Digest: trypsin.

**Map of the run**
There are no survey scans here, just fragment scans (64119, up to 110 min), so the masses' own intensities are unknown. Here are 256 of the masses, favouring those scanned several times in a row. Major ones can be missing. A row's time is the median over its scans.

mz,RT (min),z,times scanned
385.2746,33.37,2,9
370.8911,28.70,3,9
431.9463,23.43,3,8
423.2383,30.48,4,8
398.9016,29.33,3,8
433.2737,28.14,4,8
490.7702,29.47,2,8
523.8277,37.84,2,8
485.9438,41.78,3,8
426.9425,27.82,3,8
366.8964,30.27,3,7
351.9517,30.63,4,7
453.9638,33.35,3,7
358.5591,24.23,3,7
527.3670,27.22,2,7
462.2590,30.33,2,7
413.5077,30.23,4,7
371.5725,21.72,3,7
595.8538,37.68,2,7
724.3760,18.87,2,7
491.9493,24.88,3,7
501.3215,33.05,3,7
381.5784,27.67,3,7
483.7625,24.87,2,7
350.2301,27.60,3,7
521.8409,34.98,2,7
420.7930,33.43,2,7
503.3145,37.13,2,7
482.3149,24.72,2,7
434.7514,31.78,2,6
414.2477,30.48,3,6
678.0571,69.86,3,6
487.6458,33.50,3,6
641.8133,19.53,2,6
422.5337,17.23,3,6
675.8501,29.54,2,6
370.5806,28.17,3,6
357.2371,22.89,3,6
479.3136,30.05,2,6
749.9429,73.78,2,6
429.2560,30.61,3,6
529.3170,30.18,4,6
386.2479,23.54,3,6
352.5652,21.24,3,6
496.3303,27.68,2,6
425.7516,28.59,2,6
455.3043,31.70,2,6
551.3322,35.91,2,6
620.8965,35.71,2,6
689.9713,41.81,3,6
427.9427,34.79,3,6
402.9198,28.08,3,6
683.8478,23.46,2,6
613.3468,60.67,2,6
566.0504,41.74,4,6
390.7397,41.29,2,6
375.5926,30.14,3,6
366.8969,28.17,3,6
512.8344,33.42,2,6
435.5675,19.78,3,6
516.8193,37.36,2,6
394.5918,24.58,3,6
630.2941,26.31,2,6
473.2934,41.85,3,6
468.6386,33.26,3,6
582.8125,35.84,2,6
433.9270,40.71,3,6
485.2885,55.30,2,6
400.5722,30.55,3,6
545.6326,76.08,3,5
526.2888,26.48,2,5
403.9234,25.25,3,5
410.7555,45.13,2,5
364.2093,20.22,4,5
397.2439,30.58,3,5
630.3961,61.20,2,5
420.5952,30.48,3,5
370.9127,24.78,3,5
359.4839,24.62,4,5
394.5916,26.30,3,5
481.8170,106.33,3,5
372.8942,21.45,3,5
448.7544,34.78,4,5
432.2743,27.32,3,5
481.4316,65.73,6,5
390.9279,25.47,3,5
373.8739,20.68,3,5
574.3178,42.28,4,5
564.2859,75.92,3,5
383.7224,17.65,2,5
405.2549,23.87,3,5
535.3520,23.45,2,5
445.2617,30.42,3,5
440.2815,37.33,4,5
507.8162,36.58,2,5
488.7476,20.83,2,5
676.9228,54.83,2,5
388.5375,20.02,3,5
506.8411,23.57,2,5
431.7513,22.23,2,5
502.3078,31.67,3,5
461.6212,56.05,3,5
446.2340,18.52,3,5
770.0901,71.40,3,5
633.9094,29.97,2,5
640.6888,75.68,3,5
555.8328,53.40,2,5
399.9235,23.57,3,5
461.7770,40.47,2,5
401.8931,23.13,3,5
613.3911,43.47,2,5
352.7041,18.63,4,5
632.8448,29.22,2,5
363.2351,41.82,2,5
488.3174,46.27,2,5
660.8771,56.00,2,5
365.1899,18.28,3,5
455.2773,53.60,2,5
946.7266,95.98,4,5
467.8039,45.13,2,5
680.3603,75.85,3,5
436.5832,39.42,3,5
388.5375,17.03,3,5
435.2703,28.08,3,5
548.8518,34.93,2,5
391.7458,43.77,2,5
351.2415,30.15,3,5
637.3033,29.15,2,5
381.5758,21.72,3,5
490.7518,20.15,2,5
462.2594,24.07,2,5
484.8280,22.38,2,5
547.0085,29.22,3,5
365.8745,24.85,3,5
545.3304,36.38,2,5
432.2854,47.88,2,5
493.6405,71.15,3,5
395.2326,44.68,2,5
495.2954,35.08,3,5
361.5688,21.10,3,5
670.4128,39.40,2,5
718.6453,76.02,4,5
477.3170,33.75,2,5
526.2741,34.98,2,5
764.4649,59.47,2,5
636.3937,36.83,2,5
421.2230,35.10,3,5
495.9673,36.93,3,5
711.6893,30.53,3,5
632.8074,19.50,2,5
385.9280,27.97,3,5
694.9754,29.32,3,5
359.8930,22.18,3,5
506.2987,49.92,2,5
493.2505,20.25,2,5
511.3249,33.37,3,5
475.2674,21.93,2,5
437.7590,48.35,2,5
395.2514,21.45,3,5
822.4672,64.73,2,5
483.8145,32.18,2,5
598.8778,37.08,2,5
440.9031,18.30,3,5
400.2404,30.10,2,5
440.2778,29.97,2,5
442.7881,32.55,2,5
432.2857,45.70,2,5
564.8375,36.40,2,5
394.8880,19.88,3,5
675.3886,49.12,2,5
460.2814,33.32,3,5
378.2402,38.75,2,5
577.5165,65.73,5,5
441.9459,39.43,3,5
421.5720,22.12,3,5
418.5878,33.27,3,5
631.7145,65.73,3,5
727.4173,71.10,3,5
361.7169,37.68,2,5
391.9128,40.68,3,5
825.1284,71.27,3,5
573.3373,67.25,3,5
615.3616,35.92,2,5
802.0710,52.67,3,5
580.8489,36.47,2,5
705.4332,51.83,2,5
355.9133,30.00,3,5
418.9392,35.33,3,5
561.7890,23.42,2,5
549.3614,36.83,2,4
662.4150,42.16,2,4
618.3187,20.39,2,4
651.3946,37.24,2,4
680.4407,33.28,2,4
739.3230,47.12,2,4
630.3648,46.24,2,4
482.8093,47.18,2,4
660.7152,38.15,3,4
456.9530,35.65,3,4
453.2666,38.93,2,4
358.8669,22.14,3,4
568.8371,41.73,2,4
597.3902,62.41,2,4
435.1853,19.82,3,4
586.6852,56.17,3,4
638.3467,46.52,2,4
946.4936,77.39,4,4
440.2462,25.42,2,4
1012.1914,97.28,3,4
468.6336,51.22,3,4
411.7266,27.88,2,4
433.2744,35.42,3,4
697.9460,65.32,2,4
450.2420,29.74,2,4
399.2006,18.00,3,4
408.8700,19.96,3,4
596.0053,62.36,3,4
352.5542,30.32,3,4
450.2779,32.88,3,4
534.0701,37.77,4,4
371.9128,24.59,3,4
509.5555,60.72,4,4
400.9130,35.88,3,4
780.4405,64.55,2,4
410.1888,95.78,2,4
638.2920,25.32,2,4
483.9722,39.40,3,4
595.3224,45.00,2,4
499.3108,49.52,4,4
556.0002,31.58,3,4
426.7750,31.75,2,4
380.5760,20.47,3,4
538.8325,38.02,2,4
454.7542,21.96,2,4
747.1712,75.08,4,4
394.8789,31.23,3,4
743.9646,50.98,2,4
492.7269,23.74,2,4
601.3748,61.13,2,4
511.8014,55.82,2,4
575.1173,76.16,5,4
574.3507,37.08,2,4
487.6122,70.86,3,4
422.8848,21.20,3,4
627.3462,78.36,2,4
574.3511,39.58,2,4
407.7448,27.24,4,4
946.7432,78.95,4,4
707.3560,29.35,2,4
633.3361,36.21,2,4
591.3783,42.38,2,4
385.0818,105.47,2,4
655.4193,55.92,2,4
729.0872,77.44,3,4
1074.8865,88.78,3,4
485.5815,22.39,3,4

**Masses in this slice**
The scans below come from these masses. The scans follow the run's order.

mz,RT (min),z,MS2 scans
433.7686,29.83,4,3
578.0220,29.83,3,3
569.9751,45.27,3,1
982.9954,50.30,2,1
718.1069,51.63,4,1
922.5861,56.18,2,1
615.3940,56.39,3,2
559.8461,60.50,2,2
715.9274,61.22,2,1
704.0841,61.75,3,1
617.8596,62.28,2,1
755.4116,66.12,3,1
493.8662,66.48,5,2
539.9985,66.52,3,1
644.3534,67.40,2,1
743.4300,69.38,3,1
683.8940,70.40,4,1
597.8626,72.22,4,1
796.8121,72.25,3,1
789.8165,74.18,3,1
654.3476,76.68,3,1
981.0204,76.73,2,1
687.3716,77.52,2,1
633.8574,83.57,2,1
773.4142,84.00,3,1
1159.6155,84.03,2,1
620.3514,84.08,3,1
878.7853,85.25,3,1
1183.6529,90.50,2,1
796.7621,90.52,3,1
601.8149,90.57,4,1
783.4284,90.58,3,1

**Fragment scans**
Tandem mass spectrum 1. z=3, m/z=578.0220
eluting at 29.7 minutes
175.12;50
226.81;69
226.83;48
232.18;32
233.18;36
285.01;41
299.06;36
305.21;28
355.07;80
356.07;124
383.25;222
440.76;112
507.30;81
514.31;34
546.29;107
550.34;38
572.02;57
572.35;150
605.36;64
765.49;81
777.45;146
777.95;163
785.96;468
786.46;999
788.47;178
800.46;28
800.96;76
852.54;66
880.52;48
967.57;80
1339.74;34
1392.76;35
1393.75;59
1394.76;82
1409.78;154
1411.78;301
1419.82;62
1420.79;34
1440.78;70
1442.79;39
Annotated peaks:
- 175.12: y1 +R
- 765.49: y4 +SAK[TMTpro]
- 383.25: y4²⁺
- 880.52: y5 +D
- 440.76: y5²⁺
- 852.54: b2 +[TMTpro]-K[TMTpro]D
- 967.57: b3 +D
- 572.02: parent-H2O³⁺
- 572.35: parent-NH3³⁺
- 305.21: cleaved tag
ID: [TMTpro]-K[TMTpro]DDSAK[TMTpro]R
Certainty: 0.80
Not ruled out: something else - 0.20

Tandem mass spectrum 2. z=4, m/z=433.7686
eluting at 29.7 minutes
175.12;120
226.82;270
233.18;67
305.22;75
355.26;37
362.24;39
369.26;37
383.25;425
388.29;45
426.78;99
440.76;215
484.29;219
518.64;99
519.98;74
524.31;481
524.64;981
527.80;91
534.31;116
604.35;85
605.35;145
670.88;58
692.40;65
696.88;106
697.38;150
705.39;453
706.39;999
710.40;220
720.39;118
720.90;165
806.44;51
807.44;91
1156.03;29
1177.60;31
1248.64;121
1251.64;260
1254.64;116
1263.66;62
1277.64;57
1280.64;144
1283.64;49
Annotated peaks:
- 175.12: y1 +R
- 226.82: y3³⁺ +AK[TMTpro]
- 383.25: y4²⁺ +S
- 440.76: y5²⁺ +D
- 369.26: b1²⁺ +[TMTpro]-K[TMTpro]
- 426.78: b2²⁺ +D
- 484.29: b3²⁺ +D
- 527.80: b4²⁺ +S
- 519.98: b6³⁺ +AK[TMTpro]
- 305.22: cleaved tag
ID: [TMTpro]-K[TMTpro]DDSAK[TMTpro]R
Certainty: 0.98
Not ruled out: none

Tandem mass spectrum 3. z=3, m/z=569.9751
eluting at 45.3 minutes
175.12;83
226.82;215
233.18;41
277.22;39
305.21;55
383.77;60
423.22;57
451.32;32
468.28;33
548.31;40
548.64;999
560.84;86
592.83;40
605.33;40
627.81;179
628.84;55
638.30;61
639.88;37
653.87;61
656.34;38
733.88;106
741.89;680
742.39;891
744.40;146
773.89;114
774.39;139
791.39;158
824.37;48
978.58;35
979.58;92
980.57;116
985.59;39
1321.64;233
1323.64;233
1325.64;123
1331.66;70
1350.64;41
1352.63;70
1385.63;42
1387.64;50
Annotated peaks:
- 175.12: y1 +R
- 638.30: y4 +NWY
- 824.37: y6 +GE
- 628.84: y7²⁺ +K[TMTpro]
- 592.83: b5²⁺
- 548.64: parent-CH4SO³⁺
- 305.21: cleaved tag
ID: [TMTpro]-M[Oxidation]K[TMTpro]GENWYR
Certainty: 0.90
Not ruled out: none

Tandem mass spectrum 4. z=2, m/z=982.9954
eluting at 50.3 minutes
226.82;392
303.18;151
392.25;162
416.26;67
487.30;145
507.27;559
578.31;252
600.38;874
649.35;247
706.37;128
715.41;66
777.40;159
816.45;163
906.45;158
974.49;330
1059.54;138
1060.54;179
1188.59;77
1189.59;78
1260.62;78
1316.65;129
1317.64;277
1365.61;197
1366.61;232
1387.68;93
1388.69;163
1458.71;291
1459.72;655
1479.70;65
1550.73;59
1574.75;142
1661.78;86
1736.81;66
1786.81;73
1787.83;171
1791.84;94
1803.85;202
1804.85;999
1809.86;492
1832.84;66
Annotated peaks:
- 303.18: y3 +AGR
- 416.26: y4 +I
- 487.30: y5 +A
- 600.38: y6 +I
- 715.41: y7 +D
- 816.45: y8 +T
- 1059.54: y10 +NE
- 1188.59: y11 +E
- 1316.65: y13 +GA
- 1387.68: y14 +A
- 1458.71: y15 +A
- 392.25: b1 +[TMTpro]-S
- 507.27: b2 +D
- 578.31: b3 +A
- 649.35: b4 +A
- 706.37: b5 +G
- 777.40: b6 +A
- 906.45: b7 +E
- 1365.61: b11
- 974.49: parent-NH3²⁺
- 1060.54: y10 isotope
- 1189.59: y11 isotope
- 1366.61: b11 isotope
ID: [TMTpro]-SDAAGAENETDIAIAGR
Certainty: 0.99
Not ruled out: none

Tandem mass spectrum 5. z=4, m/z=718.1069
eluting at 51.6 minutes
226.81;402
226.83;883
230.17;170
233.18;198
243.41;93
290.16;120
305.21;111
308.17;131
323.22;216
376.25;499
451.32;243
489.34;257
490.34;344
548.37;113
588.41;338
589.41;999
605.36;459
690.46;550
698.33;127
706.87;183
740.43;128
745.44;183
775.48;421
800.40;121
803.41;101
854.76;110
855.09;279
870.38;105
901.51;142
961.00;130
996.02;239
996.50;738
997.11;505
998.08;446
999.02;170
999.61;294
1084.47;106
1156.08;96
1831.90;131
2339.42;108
Annotated peaks: nothing assigned
ID: unidentified

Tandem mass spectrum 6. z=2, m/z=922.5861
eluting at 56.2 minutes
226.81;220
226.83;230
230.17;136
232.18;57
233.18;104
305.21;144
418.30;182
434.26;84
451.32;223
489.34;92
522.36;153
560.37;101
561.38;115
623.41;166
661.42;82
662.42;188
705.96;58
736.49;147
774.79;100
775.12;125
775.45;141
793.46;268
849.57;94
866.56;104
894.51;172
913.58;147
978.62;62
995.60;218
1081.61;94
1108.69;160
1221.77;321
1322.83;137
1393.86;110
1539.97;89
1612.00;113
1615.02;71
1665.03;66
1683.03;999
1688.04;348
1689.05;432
Annotated peaks:
- 451.32: y1 +K[TMTpro]
- 522.36: y2 +A
- 623.41: y3 +T
- 736.49: y4 +L
- 849.57: y5 +I
- 978.62: y6 +E
- 705.96: y7²⁺ +K[TMTpro]
- 434.26: b1 +[TMTpro]-E
- 866.56: b2 +K[TMTpro]
- 995.60: b3 +E
- 1108.69: b4 +I
- 1221.77: b5 +L
- 1322.83: b6 +T
- 1393.86: b7 +A
- 913.58: parent-H2O²⁺
- 305.21: cleaved tag
ID: [TMTpro]-EK[TMTpro]EILTAK[TMTpro]
Certainty: 0.99
Not ruled out: none

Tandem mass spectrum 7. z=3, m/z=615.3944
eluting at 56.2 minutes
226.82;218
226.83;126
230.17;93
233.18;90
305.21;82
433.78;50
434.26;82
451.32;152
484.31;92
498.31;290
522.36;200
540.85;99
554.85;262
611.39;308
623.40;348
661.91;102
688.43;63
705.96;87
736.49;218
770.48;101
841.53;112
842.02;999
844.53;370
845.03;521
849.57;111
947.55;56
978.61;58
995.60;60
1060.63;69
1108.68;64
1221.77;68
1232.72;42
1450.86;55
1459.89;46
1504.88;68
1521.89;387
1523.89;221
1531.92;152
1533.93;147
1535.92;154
The same neutral mass as scan 6, at another charge and at about the same time. The peaks in common include that scan's b5, y1, y2, y3, y4, y5, y6 and y7²⁺.
Annotated peaks:
- 451.32: y1 +K[TMTpro]
- 522.36: y2 +A
- 623.40: y3 +T
- 736.49: y4 +L
- 849.57: y5 +I
- 978.61: y6 +E
- 705.96: y7²⁺ +K[TMTpro]
- 434.26: b1 +[TMTpro]-E
- 433.78: b2²⁺ +K[TMTpro]
- 995.60: b3 +E
- 498.31: b3²⁺
- 1108.68: b4 +I
- 554.85: b4²⁺
- 1221.77: b5 +L
- 611.39: b5²⁺
- 661.91: b6²⁺ +T
- 688.43: b7-H2O²⁺
- 305.21: cleaved tag
ID: [TMTpro]-EK[TMTpro]EILTAK[TMTpro]
Certainty: 0.99
Not ruled out: none

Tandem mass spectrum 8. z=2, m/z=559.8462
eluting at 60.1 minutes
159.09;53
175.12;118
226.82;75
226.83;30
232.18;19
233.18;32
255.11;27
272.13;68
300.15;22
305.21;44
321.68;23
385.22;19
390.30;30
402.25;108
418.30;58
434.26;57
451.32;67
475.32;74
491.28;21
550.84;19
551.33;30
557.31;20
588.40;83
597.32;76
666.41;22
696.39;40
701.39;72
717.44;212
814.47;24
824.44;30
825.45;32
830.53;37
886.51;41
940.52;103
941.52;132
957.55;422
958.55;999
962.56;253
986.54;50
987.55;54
Annotated peaks:
- 175.12: y1 +R
- 402.25: y3 +IN
- 701.39: y6 +GIE
- 418.30: b1 +[TMTpro]-L
- 475.32: b2 +G
- 588.40: b3 +I
- 717.44: b4 +E
- 830.53: b5 +I
- 272.13: y2-NH3
- 385.22: y3-NH3
- 390.30: a1
- 550.84: parent-H2O²⁺
- 551.33: parent-NH3²⁺
- 300.15: internal GIE
- 305.21: cleaved tag
ID: [TMTpro]-LGIEINR
Certainty: 0.99
Not ruled out: none

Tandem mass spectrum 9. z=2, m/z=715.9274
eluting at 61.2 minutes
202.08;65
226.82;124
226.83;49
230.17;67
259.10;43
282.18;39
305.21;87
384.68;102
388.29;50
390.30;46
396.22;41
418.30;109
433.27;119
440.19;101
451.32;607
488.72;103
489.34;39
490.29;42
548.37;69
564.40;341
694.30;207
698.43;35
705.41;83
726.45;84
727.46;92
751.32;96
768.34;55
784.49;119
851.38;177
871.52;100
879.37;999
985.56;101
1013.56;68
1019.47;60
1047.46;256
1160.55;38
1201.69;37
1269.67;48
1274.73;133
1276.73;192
Annotated peaks:
- 451.32: y1 +K[TMTpro]
- 726.45: y3 +FQ
- 1013.56: y6 +ATD
- 418.30: b1 +[TMTpro]-I
- 489.34: b2 +A
- 705.41: b4 +TD
- 390.30: a1
- 305.21: cleaved tag
ID: [TMTpro]-IATDFQK[TMTpro]
Certainty: 0.95
Not ruled out: none

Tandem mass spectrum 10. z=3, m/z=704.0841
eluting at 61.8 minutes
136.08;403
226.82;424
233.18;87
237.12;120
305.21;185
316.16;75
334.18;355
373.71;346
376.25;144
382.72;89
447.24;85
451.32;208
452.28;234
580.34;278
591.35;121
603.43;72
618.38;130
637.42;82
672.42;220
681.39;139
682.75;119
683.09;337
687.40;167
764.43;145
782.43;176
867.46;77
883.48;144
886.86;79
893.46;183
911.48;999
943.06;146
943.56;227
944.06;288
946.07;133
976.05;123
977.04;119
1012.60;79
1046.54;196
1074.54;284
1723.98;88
Annotated peaks:
- 451.32: y1 +K[TMTpro]
- 637.42: y3 +SV
- 1012.60: y6 +FVE
- 682.75: parent-CH4SO³⁺
- 305.21: cleaved tag
ID: [TMTpro]-M[Oxidation]DK[TMTpro]VFVESVK[TMTpro]
Certainty: 0.90
Not ruled out: none

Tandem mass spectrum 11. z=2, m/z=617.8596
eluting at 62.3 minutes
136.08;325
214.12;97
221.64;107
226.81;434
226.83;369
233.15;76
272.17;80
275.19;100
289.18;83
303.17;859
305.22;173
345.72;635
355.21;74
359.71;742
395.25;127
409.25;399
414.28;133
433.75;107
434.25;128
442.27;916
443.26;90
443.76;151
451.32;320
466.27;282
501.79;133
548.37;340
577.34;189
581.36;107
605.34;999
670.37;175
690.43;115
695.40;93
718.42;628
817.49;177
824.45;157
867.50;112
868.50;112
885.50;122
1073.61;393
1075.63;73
Annotated peaks:
- 233.15: y2 +TL
- 442.27: b1 +[TMTpro]-H
- 605.34: b2 +Y
- 718.42: b3 +I
- 817.49: b4 +V
- 409.25: b4²⁺
- 466.27: b5²⁺ +N
- 501.79: b6²⁺ +A
- 414.28: a1
- 577.34: a2
- 214.12: internal VN
- 136.08: Y immonium
- 305.22: cleaved tag
ID: [TMTpro]-HYIVNATL
Certainty: 0.95
Not ruled out: none

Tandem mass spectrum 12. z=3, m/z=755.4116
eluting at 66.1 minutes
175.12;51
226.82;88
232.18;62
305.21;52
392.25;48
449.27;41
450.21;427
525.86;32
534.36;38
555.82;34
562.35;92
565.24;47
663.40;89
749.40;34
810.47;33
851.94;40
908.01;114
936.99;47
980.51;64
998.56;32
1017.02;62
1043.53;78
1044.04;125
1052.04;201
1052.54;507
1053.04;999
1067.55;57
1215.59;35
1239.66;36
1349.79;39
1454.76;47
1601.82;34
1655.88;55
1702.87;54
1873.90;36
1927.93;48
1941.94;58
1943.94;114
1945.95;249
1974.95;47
Annotated peaks:
- 175.12: y1 +R
- 450.21: y4 +SGM
- 565.24: y5 +D
- 555.82: y7²⁺ +LK[TMTpro]
- 1239.66: y8 +E
- 1454.76: y10 +SQ
- 1601.82: y11 +F
- 1702.87: y12 +T
- 851.94: y12²⁺
- 936.99: y14²⁺ +GI
- 392.25: b1 +[TMTpro]-S
- 449.27: b2 +G
- 562.35: b3 +I
- 663.40: b4 +T
- 810.47: b5 +F
- 908.01: b11²⁺
- 980.51: y6-NH3
- 534.36: a3
- 749.40: parent-H2O³⁺
- 305.21: cleaved tag
ID: [TMTpro]-SGITFSQELK[TMTpro]DSGMR
Certainty: 0.99
Not ruled out: none

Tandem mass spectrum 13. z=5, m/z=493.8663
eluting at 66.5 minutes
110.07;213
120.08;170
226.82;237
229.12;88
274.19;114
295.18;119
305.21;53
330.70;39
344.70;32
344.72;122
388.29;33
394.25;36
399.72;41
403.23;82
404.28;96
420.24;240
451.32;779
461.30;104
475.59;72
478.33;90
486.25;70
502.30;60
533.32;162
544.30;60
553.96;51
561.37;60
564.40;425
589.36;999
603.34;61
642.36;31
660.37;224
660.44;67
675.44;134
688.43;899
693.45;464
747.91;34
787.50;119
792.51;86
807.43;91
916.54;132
Annotated peaks:
- 274.19: y2 +VR
- 403.23: y3 +E
- 502.30: y4 +V
- 603.34: y5 +T
- 660.37: y6 +G
- 807.43: y7 +F
- 747.91: y13²⁺
- 420.24: b1 +[TMTpro]-D
- 533.32: b2 +L
- 486.25: b5²⁺ +HWD
- 475.59: b9³⁺
- 642.36: y6-H2O
- 110.07: H immonium
- 120.08: F immonium
- 305.21: cleaved tag
ID: [TMTpro]-DLHWDIRPSPHFGTVEVR
Certainty: 0.99
Not ruled out: none

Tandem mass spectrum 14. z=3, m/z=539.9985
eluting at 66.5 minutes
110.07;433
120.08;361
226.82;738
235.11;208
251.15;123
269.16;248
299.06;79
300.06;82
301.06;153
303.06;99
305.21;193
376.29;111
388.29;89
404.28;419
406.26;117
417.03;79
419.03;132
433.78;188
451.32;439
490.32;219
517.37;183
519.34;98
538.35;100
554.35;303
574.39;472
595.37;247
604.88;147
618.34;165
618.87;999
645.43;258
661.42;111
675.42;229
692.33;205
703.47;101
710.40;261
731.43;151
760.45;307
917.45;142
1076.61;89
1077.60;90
Annotated peaks:
- 269.16: y2 +HI
- 433.78: b2²⁺ +[TMTpro]-EK[TMTpro]
- 490.32: b3²⁺ +L
- 554.35: b4²⁺ +Q
- 618.87: b5²⁺ +E
- 675.42: b6²⁺ +L
- 251.15: y2-H2O
- 406.26: a1
- 110.07: H immonium
- 305.21: cleaved tag
ID: [TMTpro]-EK[TMTpro]LQELHI
Certainty: 0.95
Not ruled out: none

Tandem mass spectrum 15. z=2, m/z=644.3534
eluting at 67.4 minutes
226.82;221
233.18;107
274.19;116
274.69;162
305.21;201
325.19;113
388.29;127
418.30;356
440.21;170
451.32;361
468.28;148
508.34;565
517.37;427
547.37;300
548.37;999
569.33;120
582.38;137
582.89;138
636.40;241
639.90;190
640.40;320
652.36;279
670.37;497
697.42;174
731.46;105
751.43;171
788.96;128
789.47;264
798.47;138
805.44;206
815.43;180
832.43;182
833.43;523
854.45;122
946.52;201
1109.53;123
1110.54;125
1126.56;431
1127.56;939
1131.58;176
Annotated peaks:
- 854.45: y7
- 305.21: cleaved tag
ID: [TMTpro]-EFTFNGIR
Certainty: 0.60
Not ruled out: something else - 0.40

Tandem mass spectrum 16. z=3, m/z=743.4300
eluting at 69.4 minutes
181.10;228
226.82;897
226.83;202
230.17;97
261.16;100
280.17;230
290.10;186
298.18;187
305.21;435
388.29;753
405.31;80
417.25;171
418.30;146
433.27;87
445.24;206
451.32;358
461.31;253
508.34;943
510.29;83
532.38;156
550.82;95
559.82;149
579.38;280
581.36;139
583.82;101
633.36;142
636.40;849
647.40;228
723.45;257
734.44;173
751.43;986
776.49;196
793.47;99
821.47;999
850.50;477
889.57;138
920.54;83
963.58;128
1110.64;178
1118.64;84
Annotated peaks:
- 451.32: y1 +K[TMTpro]
- 508.34: y2 +G
- 579.38: y3 +A
- 636.40: y4 +G
- 751.43: y5 +D
- 850.50: y6 +V
- 963.58: y7 +L
- 1110.64: y8 +F
- 290.10: b3 +SSD
- 821.47: b5 +VK[TMTpro]
- 510.29: b7²⁺ +PT
- 1118.64: b8 +V
- 559.82: b8²⁺
- 633.36: b9²⁺ +F
- 550.82: b8-H2O²⁺
- 793.47: a5
- 261.16: internal FL
- 280.17: internal PTV-H2O
- 298.18: internal PTV
- 532.38: internal VK[TMTpro]
- 647.40: internal DVK[TMTpro]
- 734.44: internal SDVK[TMTpro]
- 305.21: cleaved tag
ID: SSDVK[TMTpro]PTVFLVDGAGK[TMTpro]
Certainty: 0.99
Not ruled out: none

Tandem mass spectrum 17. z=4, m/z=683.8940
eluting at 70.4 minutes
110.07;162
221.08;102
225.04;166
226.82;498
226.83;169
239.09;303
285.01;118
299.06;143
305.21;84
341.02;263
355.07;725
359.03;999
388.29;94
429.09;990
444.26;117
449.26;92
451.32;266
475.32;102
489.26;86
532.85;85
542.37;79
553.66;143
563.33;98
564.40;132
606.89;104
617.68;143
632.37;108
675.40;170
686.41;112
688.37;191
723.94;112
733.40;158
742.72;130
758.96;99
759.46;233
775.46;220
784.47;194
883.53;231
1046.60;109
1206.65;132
Annotated peaks:
- 444.26: y4
- 784.47: y7 +VIQ
- 883.53: y8 +V
- 1046.60: y9 +Y
- 775.46: b9²⁺
- 110.07: H immonium
- 305.21: cleaved tag
ID: [TMTpro]-ELDALGVK[TMTpro]DHYVVIQPTAR
Certainty: 0.90
Not ruled out: none

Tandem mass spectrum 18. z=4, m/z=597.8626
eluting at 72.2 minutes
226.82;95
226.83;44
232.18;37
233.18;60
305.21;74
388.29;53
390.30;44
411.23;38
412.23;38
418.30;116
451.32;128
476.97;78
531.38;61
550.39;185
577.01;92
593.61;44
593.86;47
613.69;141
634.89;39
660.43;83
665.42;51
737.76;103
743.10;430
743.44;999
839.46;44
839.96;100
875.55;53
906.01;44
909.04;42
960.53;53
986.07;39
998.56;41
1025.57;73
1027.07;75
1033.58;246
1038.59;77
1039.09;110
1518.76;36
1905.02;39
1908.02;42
Annotated peaks:
- 451.32: y1 +K[TMTpro]
- 550.39: y2 +V
- 665.42: y6²⁺
- 476.97: y7³⁺ +V
- 577.01: y10³⁺ +NGE
- 986.07: y12²⁺ +LE
- 418.30: b1 +[TMTpro]-I
- 531.38: b2 +L
- 660.43: b3 +E
- 960.53: b6 +NGE
- 390.30: a1
- 593.61: parent-NH3⁴⁺
- 305.21: cleaved tag
- 593.86: parent-NH3⁴⁺ isotope
ID: [TMTpro]-ILENGEVK[TMTpro]PLDVK[TMTpro] with a sodium ion in place of a proton (+21.982 Da) (unlocalised)
Certainty: 0.90
Not ruled out: none

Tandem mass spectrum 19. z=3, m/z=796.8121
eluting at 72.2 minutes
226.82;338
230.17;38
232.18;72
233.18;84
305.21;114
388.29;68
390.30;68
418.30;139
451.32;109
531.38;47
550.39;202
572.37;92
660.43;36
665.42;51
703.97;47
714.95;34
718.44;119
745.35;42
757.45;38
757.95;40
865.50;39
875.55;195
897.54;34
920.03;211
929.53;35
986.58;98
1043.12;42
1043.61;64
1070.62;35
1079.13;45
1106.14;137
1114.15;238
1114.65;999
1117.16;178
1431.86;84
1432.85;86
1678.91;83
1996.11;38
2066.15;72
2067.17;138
The same neutral mass as scan 18, at another charge and at about the same time. A modification may sit on another residue here, which would move the fragments between the two sites. Recurring here: that scan's b1, b2, b3, y1 and y2.
Annotated peaks:
- 451.32: y1 +K[TMTpro]
- 550.39: y2 +V
- 665.42: y3 +D
- 875.55: y5 +PL
- 703.97: y7²⁺ +VK[TMTpro]
- 929.53: y11²⁺
- 418.30: b1 +[TMTpro]-I
- 531.38: b2 +L
- 660.43: b3 +E
- 757.45: b8²⁺
- 920.03: b11²⁺ +PLD
- 390.30: a1
- 305.21: cleaved tag
- 757.95: b8²⁺ isotope
ID: [TMTpro]-ILENGEVK[TMTpro]PLDVK[TMTpro] + a sodium ion in place of a proton (+21.982 Da) (site open)
Certainty: 0.90
Not ruled out: none

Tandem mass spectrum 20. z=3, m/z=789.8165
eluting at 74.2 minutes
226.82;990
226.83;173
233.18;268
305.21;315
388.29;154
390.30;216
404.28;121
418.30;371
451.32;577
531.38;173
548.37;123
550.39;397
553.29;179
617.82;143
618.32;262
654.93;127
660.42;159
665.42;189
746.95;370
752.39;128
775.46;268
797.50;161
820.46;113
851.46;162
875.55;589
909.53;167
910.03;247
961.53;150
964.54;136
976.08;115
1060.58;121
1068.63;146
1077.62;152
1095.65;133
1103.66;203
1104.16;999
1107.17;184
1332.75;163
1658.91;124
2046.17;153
Compared with scan 19, the neutral mass is about 20.99 Da lighter. The peaks in common include scan 19's b1, b2, b3, y1, y2, y3 and y5. Shifted by that mass, divided by the ion's charge: scan 19's b8²⁺ to 746.95, b11²⁺ to 909.53.
Annotated peaks:
- 451.32: y1 +K[TMTpro]
- 550.39: y2 +V
- 665.42: y3 +D
- 875.55: y5 +PL
- 418.30: b1 +[TMTpro]-I
- 531.38: b2 +L
- 660.42: b3 +E
- 775.46: b4 +N[Deamidated]
- 961.53: b6 +GE
- 1060.58: b7 +V
- 746.95: b8²⁺ +K[TMTpro]
- 909.53: b11²⁺ +PLD
- 910.03: y11-H2O²⁺
- 390.30: a1
- 305.21: cleaved tag
ID: [TMTpro]-ILEN[Deamidated]GEVK[TMTpro]PLDVK[TMTpro]
Certainty: 0.98
Not ruled out: none

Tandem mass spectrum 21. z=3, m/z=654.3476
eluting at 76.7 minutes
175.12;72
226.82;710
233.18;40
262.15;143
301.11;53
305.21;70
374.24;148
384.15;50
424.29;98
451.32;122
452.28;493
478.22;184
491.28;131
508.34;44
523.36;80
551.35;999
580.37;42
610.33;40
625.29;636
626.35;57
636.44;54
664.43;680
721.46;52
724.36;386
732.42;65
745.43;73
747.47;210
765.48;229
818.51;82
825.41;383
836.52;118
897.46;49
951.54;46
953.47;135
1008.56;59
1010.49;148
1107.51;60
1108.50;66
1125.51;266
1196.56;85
Annotated peaks:
- 175.12: y1 +R
- 262.15: y2 +S
- 478.22: y4 +SE
- 625.29: y5 +F
- 724.36: y6 +V
- 825.41: y7 +T
- 953.47: y8 +Q
- 1010.49: y9 +G
- 1125.51: y10 +N[Deamidated]
- 1196.56: y11 +A
- 452.28: b1 +[TMTpro]-F
- 551.35: b2 +V
- 664.43: b3 +I
- 765.48: b4 +T
- 836.52: b5 +A
- 951.54: b6 +N[Deamidated]
- 1008.56: b7 +G
- 1107.51: y10-H2O
- 747.47: b4-H2O
- 818.51: b5-H2O
- 424.29: a1
- 523.36: a2
- 636.44: a3
- 301.11: internal N[Deamidated]GQ
- 305.21: cleaved tag
- 1108.50: y10-H2O isotope
ID: [TMTpro]-FVITAN[Deamidated]GQTVFSESR
Certainty: 0.99
Not ruled out: none

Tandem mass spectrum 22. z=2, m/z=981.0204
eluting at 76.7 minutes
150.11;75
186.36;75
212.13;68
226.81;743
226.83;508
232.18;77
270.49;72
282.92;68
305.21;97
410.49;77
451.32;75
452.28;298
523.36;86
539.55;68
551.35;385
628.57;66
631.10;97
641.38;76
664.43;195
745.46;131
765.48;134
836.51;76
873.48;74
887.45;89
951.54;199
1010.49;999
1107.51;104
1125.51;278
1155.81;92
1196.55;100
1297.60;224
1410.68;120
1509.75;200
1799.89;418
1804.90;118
Same neutral mass as scan 21, in a different charge state and at about the same time. Shared peaks include scan 21's b2, b3, b4, b5, b6, y9, y10 and y11.
Annotated peaks:
- 1010.49: y9
- 1125.51: y10 +N[Deamidated]
- 1196.55: y11 +A
- 1297.60: y12 +T
- 1410.68: y13 +I
- 1509.75: y14 +V
- 452.28: b1 +[TMTpro]-F
- 551.35: b2 +V
- 664.43: b3 +I
- 765.48: b4 +T
- 836.51: b5 +A
- 951.54: b6 +N[Deamidated]
- 1107.51: y10-H2O
- 523.36: a2
- 305.21: cleaved tag
ID: [TMTpro]-FVITAN[Deamidated]GQTVFSESR
Certainty: 0.90
Not ruled out: none

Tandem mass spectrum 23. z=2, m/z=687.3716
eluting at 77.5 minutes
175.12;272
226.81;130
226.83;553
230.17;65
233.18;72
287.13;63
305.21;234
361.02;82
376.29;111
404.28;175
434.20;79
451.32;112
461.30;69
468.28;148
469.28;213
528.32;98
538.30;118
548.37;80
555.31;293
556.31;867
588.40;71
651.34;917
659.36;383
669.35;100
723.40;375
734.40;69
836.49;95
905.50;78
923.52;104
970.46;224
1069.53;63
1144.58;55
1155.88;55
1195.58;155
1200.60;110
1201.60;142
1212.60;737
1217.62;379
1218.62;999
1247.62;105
Annotated peaks:
- 175.12: y1 +R
- 651.34: y5
- 970.46: y8 +GFD
- 404.28: b1 +[TMTpro]-V
- 461.30: b2 +G
- 723.40: b4 +FD
- 836.49: b5 +L
- 923.52: b6 +S
- 287.13: y2-NH3
- 434.20: y3-NH3
- 905.50: b6-H2O
- 376.29: a1
- 305.21: cleaved tag
ID: [TMTpro]-VGFDLSFER
Certainty: 0.99
Not ruled out: none

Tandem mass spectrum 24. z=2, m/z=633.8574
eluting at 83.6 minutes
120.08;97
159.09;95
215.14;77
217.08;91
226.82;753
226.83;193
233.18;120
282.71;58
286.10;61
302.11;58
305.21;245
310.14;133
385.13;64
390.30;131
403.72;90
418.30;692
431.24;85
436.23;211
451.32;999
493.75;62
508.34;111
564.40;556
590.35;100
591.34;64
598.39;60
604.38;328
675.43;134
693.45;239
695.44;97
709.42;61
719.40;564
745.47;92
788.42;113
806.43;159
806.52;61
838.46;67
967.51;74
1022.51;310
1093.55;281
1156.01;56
Annotated peaks: nothing assigned
ID: no peptide assigned
A peptide near this m/z would explain some peaks: [TMTpro]-IWDSTDALELK[TMTpro] [z=3] - y1 451.32, y2 564.40, b2 604.38, y3 693.45, b3 719.40, b4 806.43, b6 1022.51, b7 1093.55

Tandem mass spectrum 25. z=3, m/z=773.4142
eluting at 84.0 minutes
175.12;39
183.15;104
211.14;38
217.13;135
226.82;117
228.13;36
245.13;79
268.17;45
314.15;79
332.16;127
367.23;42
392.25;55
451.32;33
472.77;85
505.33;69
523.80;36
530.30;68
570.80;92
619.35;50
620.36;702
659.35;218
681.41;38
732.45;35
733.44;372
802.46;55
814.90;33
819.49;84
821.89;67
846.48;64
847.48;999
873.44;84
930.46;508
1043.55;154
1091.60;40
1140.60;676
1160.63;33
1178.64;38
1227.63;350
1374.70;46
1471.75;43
Annotated peaks:
- 175.12: y1 +R
- 530.30: y4 +QQV
- 659.35: y5 +E
- 873.44: y7 +VD
- 930.46: y8 +G
- 1043.55: y9 +I
- 1140.60: y10 +P
- 570.80: y10²⁺
- 1227.63: y11 +S
- 1374.70: y12 +F
- 1471.75: y13 +P
- 392.25: b1 +[TMTpro]-S
- 505.33: b2 +L
- 620.36: b3 +D
- 733.44: b4 +I
- 847.48: b5 +N
- 1091.60: b7 +PF
- 1178.64: b8 +S
- 1160.63: b8-H2O
- 819.49: a5
- 183.15: internal PI-CO
- 211.14: internal PI
- 217.13: internal PF-CO
- 228.13: internal IN
- 245.13: internal PF
- 268.17: internal PIG
- 314.15: internal PFS-H2O
- 332.16: internal PFS
ID: [TMTpro]-SLDINPFSPIGVDEQQVR
Certainty: 0.99
Not ruled out: none

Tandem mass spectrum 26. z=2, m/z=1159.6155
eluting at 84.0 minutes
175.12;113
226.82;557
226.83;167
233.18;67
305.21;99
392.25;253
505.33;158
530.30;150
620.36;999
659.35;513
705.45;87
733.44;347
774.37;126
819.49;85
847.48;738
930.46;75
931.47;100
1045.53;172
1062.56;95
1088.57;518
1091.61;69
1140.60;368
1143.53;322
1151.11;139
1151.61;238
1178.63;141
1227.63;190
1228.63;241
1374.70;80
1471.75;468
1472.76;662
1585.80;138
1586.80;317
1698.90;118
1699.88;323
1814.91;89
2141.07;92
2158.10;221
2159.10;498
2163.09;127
The same neutral mass as scan 25, at another charge and at about the same time. Recurring here: scan 25's y1, y4, y5, y8, y10, y11, y12 and y13.
Annotated peaks:
- 175.12: y1 +R
- 530.30: y4 +QQV
- 659.35: y5 +E
- 774.37: y6 +D
- 930.46: y8 +GV
- 1140.60: y10 +PI
- 1227.63: y11 +S
- 1374.70: y12 +F
- 1471.75: y13 +P
- 1585.80: y14 +N
- 392.25: b1 +[TMTpro]-S
- 505.33: b2 +L
- 620.36: b3 +D
- 733.44: b4 +I
- 847.48: b5 +N
- 1091.61: b7 +PF
- 1178.63: b8 +S
- 705.45: a4
- 819.49: a5
- 1151.11: parent-NH3²⁺
- 305.21: cleaved tag
- 1151.61: parent-NH3²⁺ isotope
- 1228.63: y11 isotope
- 1472.76: y13 isotope
ID: [TMTpro]-SLDINPFSPIGVDEQQVR
Certainty: 0.99
Not ruled out: none

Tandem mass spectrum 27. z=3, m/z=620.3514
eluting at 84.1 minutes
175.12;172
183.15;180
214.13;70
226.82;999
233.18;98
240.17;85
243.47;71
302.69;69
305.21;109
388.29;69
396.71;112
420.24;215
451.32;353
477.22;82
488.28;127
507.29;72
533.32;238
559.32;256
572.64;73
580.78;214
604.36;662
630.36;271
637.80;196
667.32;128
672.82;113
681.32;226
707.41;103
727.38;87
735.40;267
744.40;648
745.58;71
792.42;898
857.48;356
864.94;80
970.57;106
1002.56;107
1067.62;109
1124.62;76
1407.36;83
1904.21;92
Annotated peaks:
- 175.12: y1 +R
- 488.28: y4 +ALE
- 559.32: y5 +A
- 630.36: y6 +A
- 744.40: y7 +N
- 857.48: y8 +I
- 970.57: y9 +L
- 1067.62: y10 +P
- 420.24: b1 +[TMTpro]-D
- 533.32: b2 +I
- 604.36: b3 +A
- 735.40: b4 +M
- 792.42: b5 +G
- 1002.56: b7 +PL
- 727.38: y7-NH3
- 707.41: a4
- 305.21: cleaved tag
ID: [TMTpro]-DIAMGPLINAAALER
Certainty: 0.99
Not ruled out: none

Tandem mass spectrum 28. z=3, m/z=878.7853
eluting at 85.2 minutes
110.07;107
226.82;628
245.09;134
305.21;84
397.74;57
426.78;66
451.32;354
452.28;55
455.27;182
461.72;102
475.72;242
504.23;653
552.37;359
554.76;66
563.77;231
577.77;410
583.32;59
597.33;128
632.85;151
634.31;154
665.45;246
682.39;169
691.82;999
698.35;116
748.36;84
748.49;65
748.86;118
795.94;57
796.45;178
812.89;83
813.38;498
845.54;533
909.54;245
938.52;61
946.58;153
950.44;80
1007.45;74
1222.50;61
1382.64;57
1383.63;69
Annotated peaks:
- 451.32: y1 +K[TMTpro]
- 552.37: y2 +T
- 665.45: y3 +L
- 909.54: y5 +PM[Oxidation]
- 455.27: y5²⁺
- 452.28: b1 +[TMTpro]-F
- 583.32: b2 +M
- 698.35: b3 +D
- 813.38: b4 +D
- 950.44: b5 +H
- 475.72: b5²⁺
- 1007.45: b6 +G
- 504.23: b6²⁺
- 577.77: b7²⁺ +F
- 634.31: b8²⁺ +L
- 1382.64: b9 +D
- 691.82: b9²⁺
- 748.36: b10²⁺ +I
- 812.89: b11²⁺ +E
- 748.49: y4-CH4SO
- 397.74: y4-H2O²⁺
- 845.54: y5-CH4SO
- 946.58: y6-CH4SO
- 245.09: internal PM[Oxidation]
- 110.07: H immonium
- 305.21: cleaved tag
- 748.86: b10²⁺ isotope
- 1383.63: b9 isotope
ID: [TMTpro]-FMDDHGFLDIETPM[Oxidation]LTK[TMTpro]
Certainty: 0.99
Not ruled out: none

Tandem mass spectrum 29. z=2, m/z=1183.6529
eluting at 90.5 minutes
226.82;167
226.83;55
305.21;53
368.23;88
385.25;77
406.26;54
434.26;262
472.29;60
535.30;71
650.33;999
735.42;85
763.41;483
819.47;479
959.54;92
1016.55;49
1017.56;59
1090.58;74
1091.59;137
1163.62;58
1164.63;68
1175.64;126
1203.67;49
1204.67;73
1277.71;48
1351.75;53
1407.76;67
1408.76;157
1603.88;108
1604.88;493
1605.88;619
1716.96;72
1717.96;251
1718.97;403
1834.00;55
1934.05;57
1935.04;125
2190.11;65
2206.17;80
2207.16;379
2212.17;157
Annotated peaks:
- 385.25: y3 +PIR
- 472.29: y4 +S
- 819.47: y7 +ALY
- 1090.58: y10 +GVD
- 1203.67: y11 +I
- 1407.76: y13 +GF
- 1603.88: y15 +PV
- 1716.96: y16 +L
- 434.26: b1 +[TMTpro]-E
- 535.30: b2 +T
- 650.33: b3 +D
- 763.41: b4 +L
- 959.54: b6 +PV
- 1016.55: b7 +G
- 1163.62: b8 +F
- 368.23: y3-NH3
- 406.26: a1
- 735.42: a4
- 305.21: cleaved tag
- 1017.56: b7 isotope
- 1164.63: b8 isotope
ID: [TMTpro]-ETDLPVGFIGVDALYSPIR
Certainty: 0.99
Not ruled out: none

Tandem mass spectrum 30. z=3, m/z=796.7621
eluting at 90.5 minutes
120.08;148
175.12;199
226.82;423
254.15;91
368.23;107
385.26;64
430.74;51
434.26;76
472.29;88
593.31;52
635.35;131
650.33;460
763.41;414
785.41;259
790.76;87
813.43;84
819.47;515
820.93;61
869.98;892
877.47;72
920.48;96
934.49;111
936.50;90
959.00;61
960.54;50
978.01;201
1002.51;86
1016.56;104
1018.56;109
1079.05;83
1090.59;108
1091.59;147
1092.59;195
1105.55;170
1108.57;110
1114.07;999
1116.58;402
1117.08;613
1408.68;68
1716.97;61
Annotated peaks: nothing assigned
ID: unknown

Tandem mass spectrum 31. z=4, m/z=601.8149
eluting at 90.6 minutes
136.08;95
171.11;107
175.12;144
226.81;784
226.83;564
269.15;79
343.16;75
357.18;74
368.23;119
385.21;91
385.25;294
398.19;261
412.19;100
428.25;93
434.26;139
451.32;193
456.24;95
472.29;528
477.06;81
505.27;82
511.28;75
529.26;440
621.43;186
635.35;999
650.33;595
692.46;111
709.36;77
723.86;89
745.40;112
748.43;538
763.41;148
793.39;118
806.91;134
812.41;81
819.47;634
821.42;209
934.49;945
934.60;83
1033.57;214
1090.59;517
Annotated peaks: nothing assigned
ID: no reliable match

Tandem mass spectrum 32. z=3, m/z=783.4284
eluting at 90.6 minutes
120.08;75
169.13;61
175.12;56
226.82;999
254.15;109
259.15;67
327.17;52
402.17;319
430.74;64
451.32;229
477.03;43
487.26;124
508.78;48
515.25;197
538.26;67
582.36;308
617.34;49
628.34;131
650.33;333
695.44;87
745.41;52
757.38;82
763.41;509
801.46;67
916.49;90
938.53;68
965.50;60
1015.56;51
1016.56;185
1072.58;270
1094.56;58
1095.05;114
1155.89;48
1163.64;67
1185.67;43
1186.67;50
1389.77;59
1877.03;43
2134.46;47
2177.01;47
Relative to scan 29, the neutral mass is about 18.03 Da lighter. Shared peaks include that scan's b3, b4, b7 and b8. Shifted by that mass: that scan's y10 to 1072.58, y11 to 1185.67.
Annotated peaks:
- 175.12: y1 +R
- 617.34: y5
- 801.46: y7 +AL
- 916.49: y8 +D
- 1015.56: y9 +V
- 1072.58: y10 +G
- 1185.67: y11 +I
- 650.33: b3 +[TMTpro]-ETD
- 763.41: b4 +L
- 1016.56: b7 +PVG
- 1163.64: b8 +F
- 745.41: b4-H2O
- 254.15: internal PVG
- 120.08: F immonium
- 1186.67: y11 isotope
ID: [TMTpro]-ETDLPVGFIGVDALYS[Dehydrated]PIR
Certainty: 0.85
Not ruled out: something else - 0.15

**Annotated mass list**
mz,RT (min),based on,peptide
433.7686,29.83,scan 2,[TMTpro]-K[TMTpro]DDSAK[TMTpro]R
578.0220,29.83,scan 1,[TMTpro]-K[TMTpro]DDSAK[TMTpro]R (uncertain)
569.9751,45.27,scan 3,[TMTpro]-M[Oxidation]K[TMTpro]GENWYR
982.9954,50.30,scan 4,[TMTpro]-SDAAGAENETDIAIAGR
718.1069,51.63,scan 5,no label
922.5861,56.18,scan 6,[TMTpro]-EK[TMTpro]EILTAK[TMTpro]
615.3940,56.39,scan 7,[TMTpro]-EK[TMTpro]EILTAK[TMTpro]
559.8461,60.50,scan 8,[TMTpro]-LGIEINR
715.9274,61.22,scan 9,[TMTpro]-IATDFQK[TMTpro]
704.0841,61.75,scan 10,[TMTpro]-M[Oxidation]DK[TMTpro]VFVESVK[TMTpro]
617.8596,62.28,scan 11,[TMTpro]-HYIVNATL
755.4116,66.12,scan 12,[TMTpro]-SGITFSQELK[TMTpro]DSGMR
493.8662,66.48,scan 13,[TMTpro]-DLHWDIRPSPHFGTVEVR
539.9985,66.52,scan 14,[TMTpro]-EK[TMTpro]LQELHI
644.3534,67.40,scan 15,[TMTpro]-EFTFNGIR (uncertain)
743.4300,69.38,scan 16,SSDVK[TMTpro]PTVFLVDGAGK[TMTpro]
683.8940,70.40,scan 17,[TMTpro]-ELDALGVK[TMTpro]DHYVVIQPTAR
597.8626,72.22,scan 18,[TMTpro]-ILENGEVK[TMTpro]PLDVK[TMTpro] + a sodium ion in place of a proton (+21.982 Da) (site open)
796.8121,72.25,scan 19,"[TMTpro]-ILENGEVK[TMTpro]PLDVK[TMTpro], carrying a sodium ion in place of a proton (+21.982 Da) at an undetermined site"
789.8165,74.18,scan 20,[TMTpro]-ILEN[Deamidated]GEVK[TMTpro]PLDVK[TMTpro]
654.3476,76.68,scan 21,[TMTpro]-FVITAN[Deamidated]GQTVFSESR
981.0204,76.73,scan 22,[TMTpro]-FVITAN[Deamidated]GQTVFSESR
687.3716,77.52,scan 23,[TMTpro]-VGFDLSFER
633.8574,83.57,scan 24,no label
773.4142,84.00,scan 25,[TMTpro]-SLDINPFSPIGVDEQQVR
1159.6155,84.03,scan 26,[TMTpro]-SLDINPFSPIGVDEQQVR
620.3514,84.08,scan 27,[TMTpro]-DIAMGPLINAAALER
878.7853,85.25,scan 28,[TMTpro]-FMDDHGFLDIETPM[Oxidation]LTK[TMTpro]
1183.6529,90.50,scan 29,[TMTpro]-ETDLPVGFIGVDALYSPIR
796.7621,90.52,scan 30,no label
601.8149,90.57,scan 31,no label
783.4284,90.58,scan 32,[TMTpro]-ETDLPVGFIGVDALYS[Dehydrated]PIR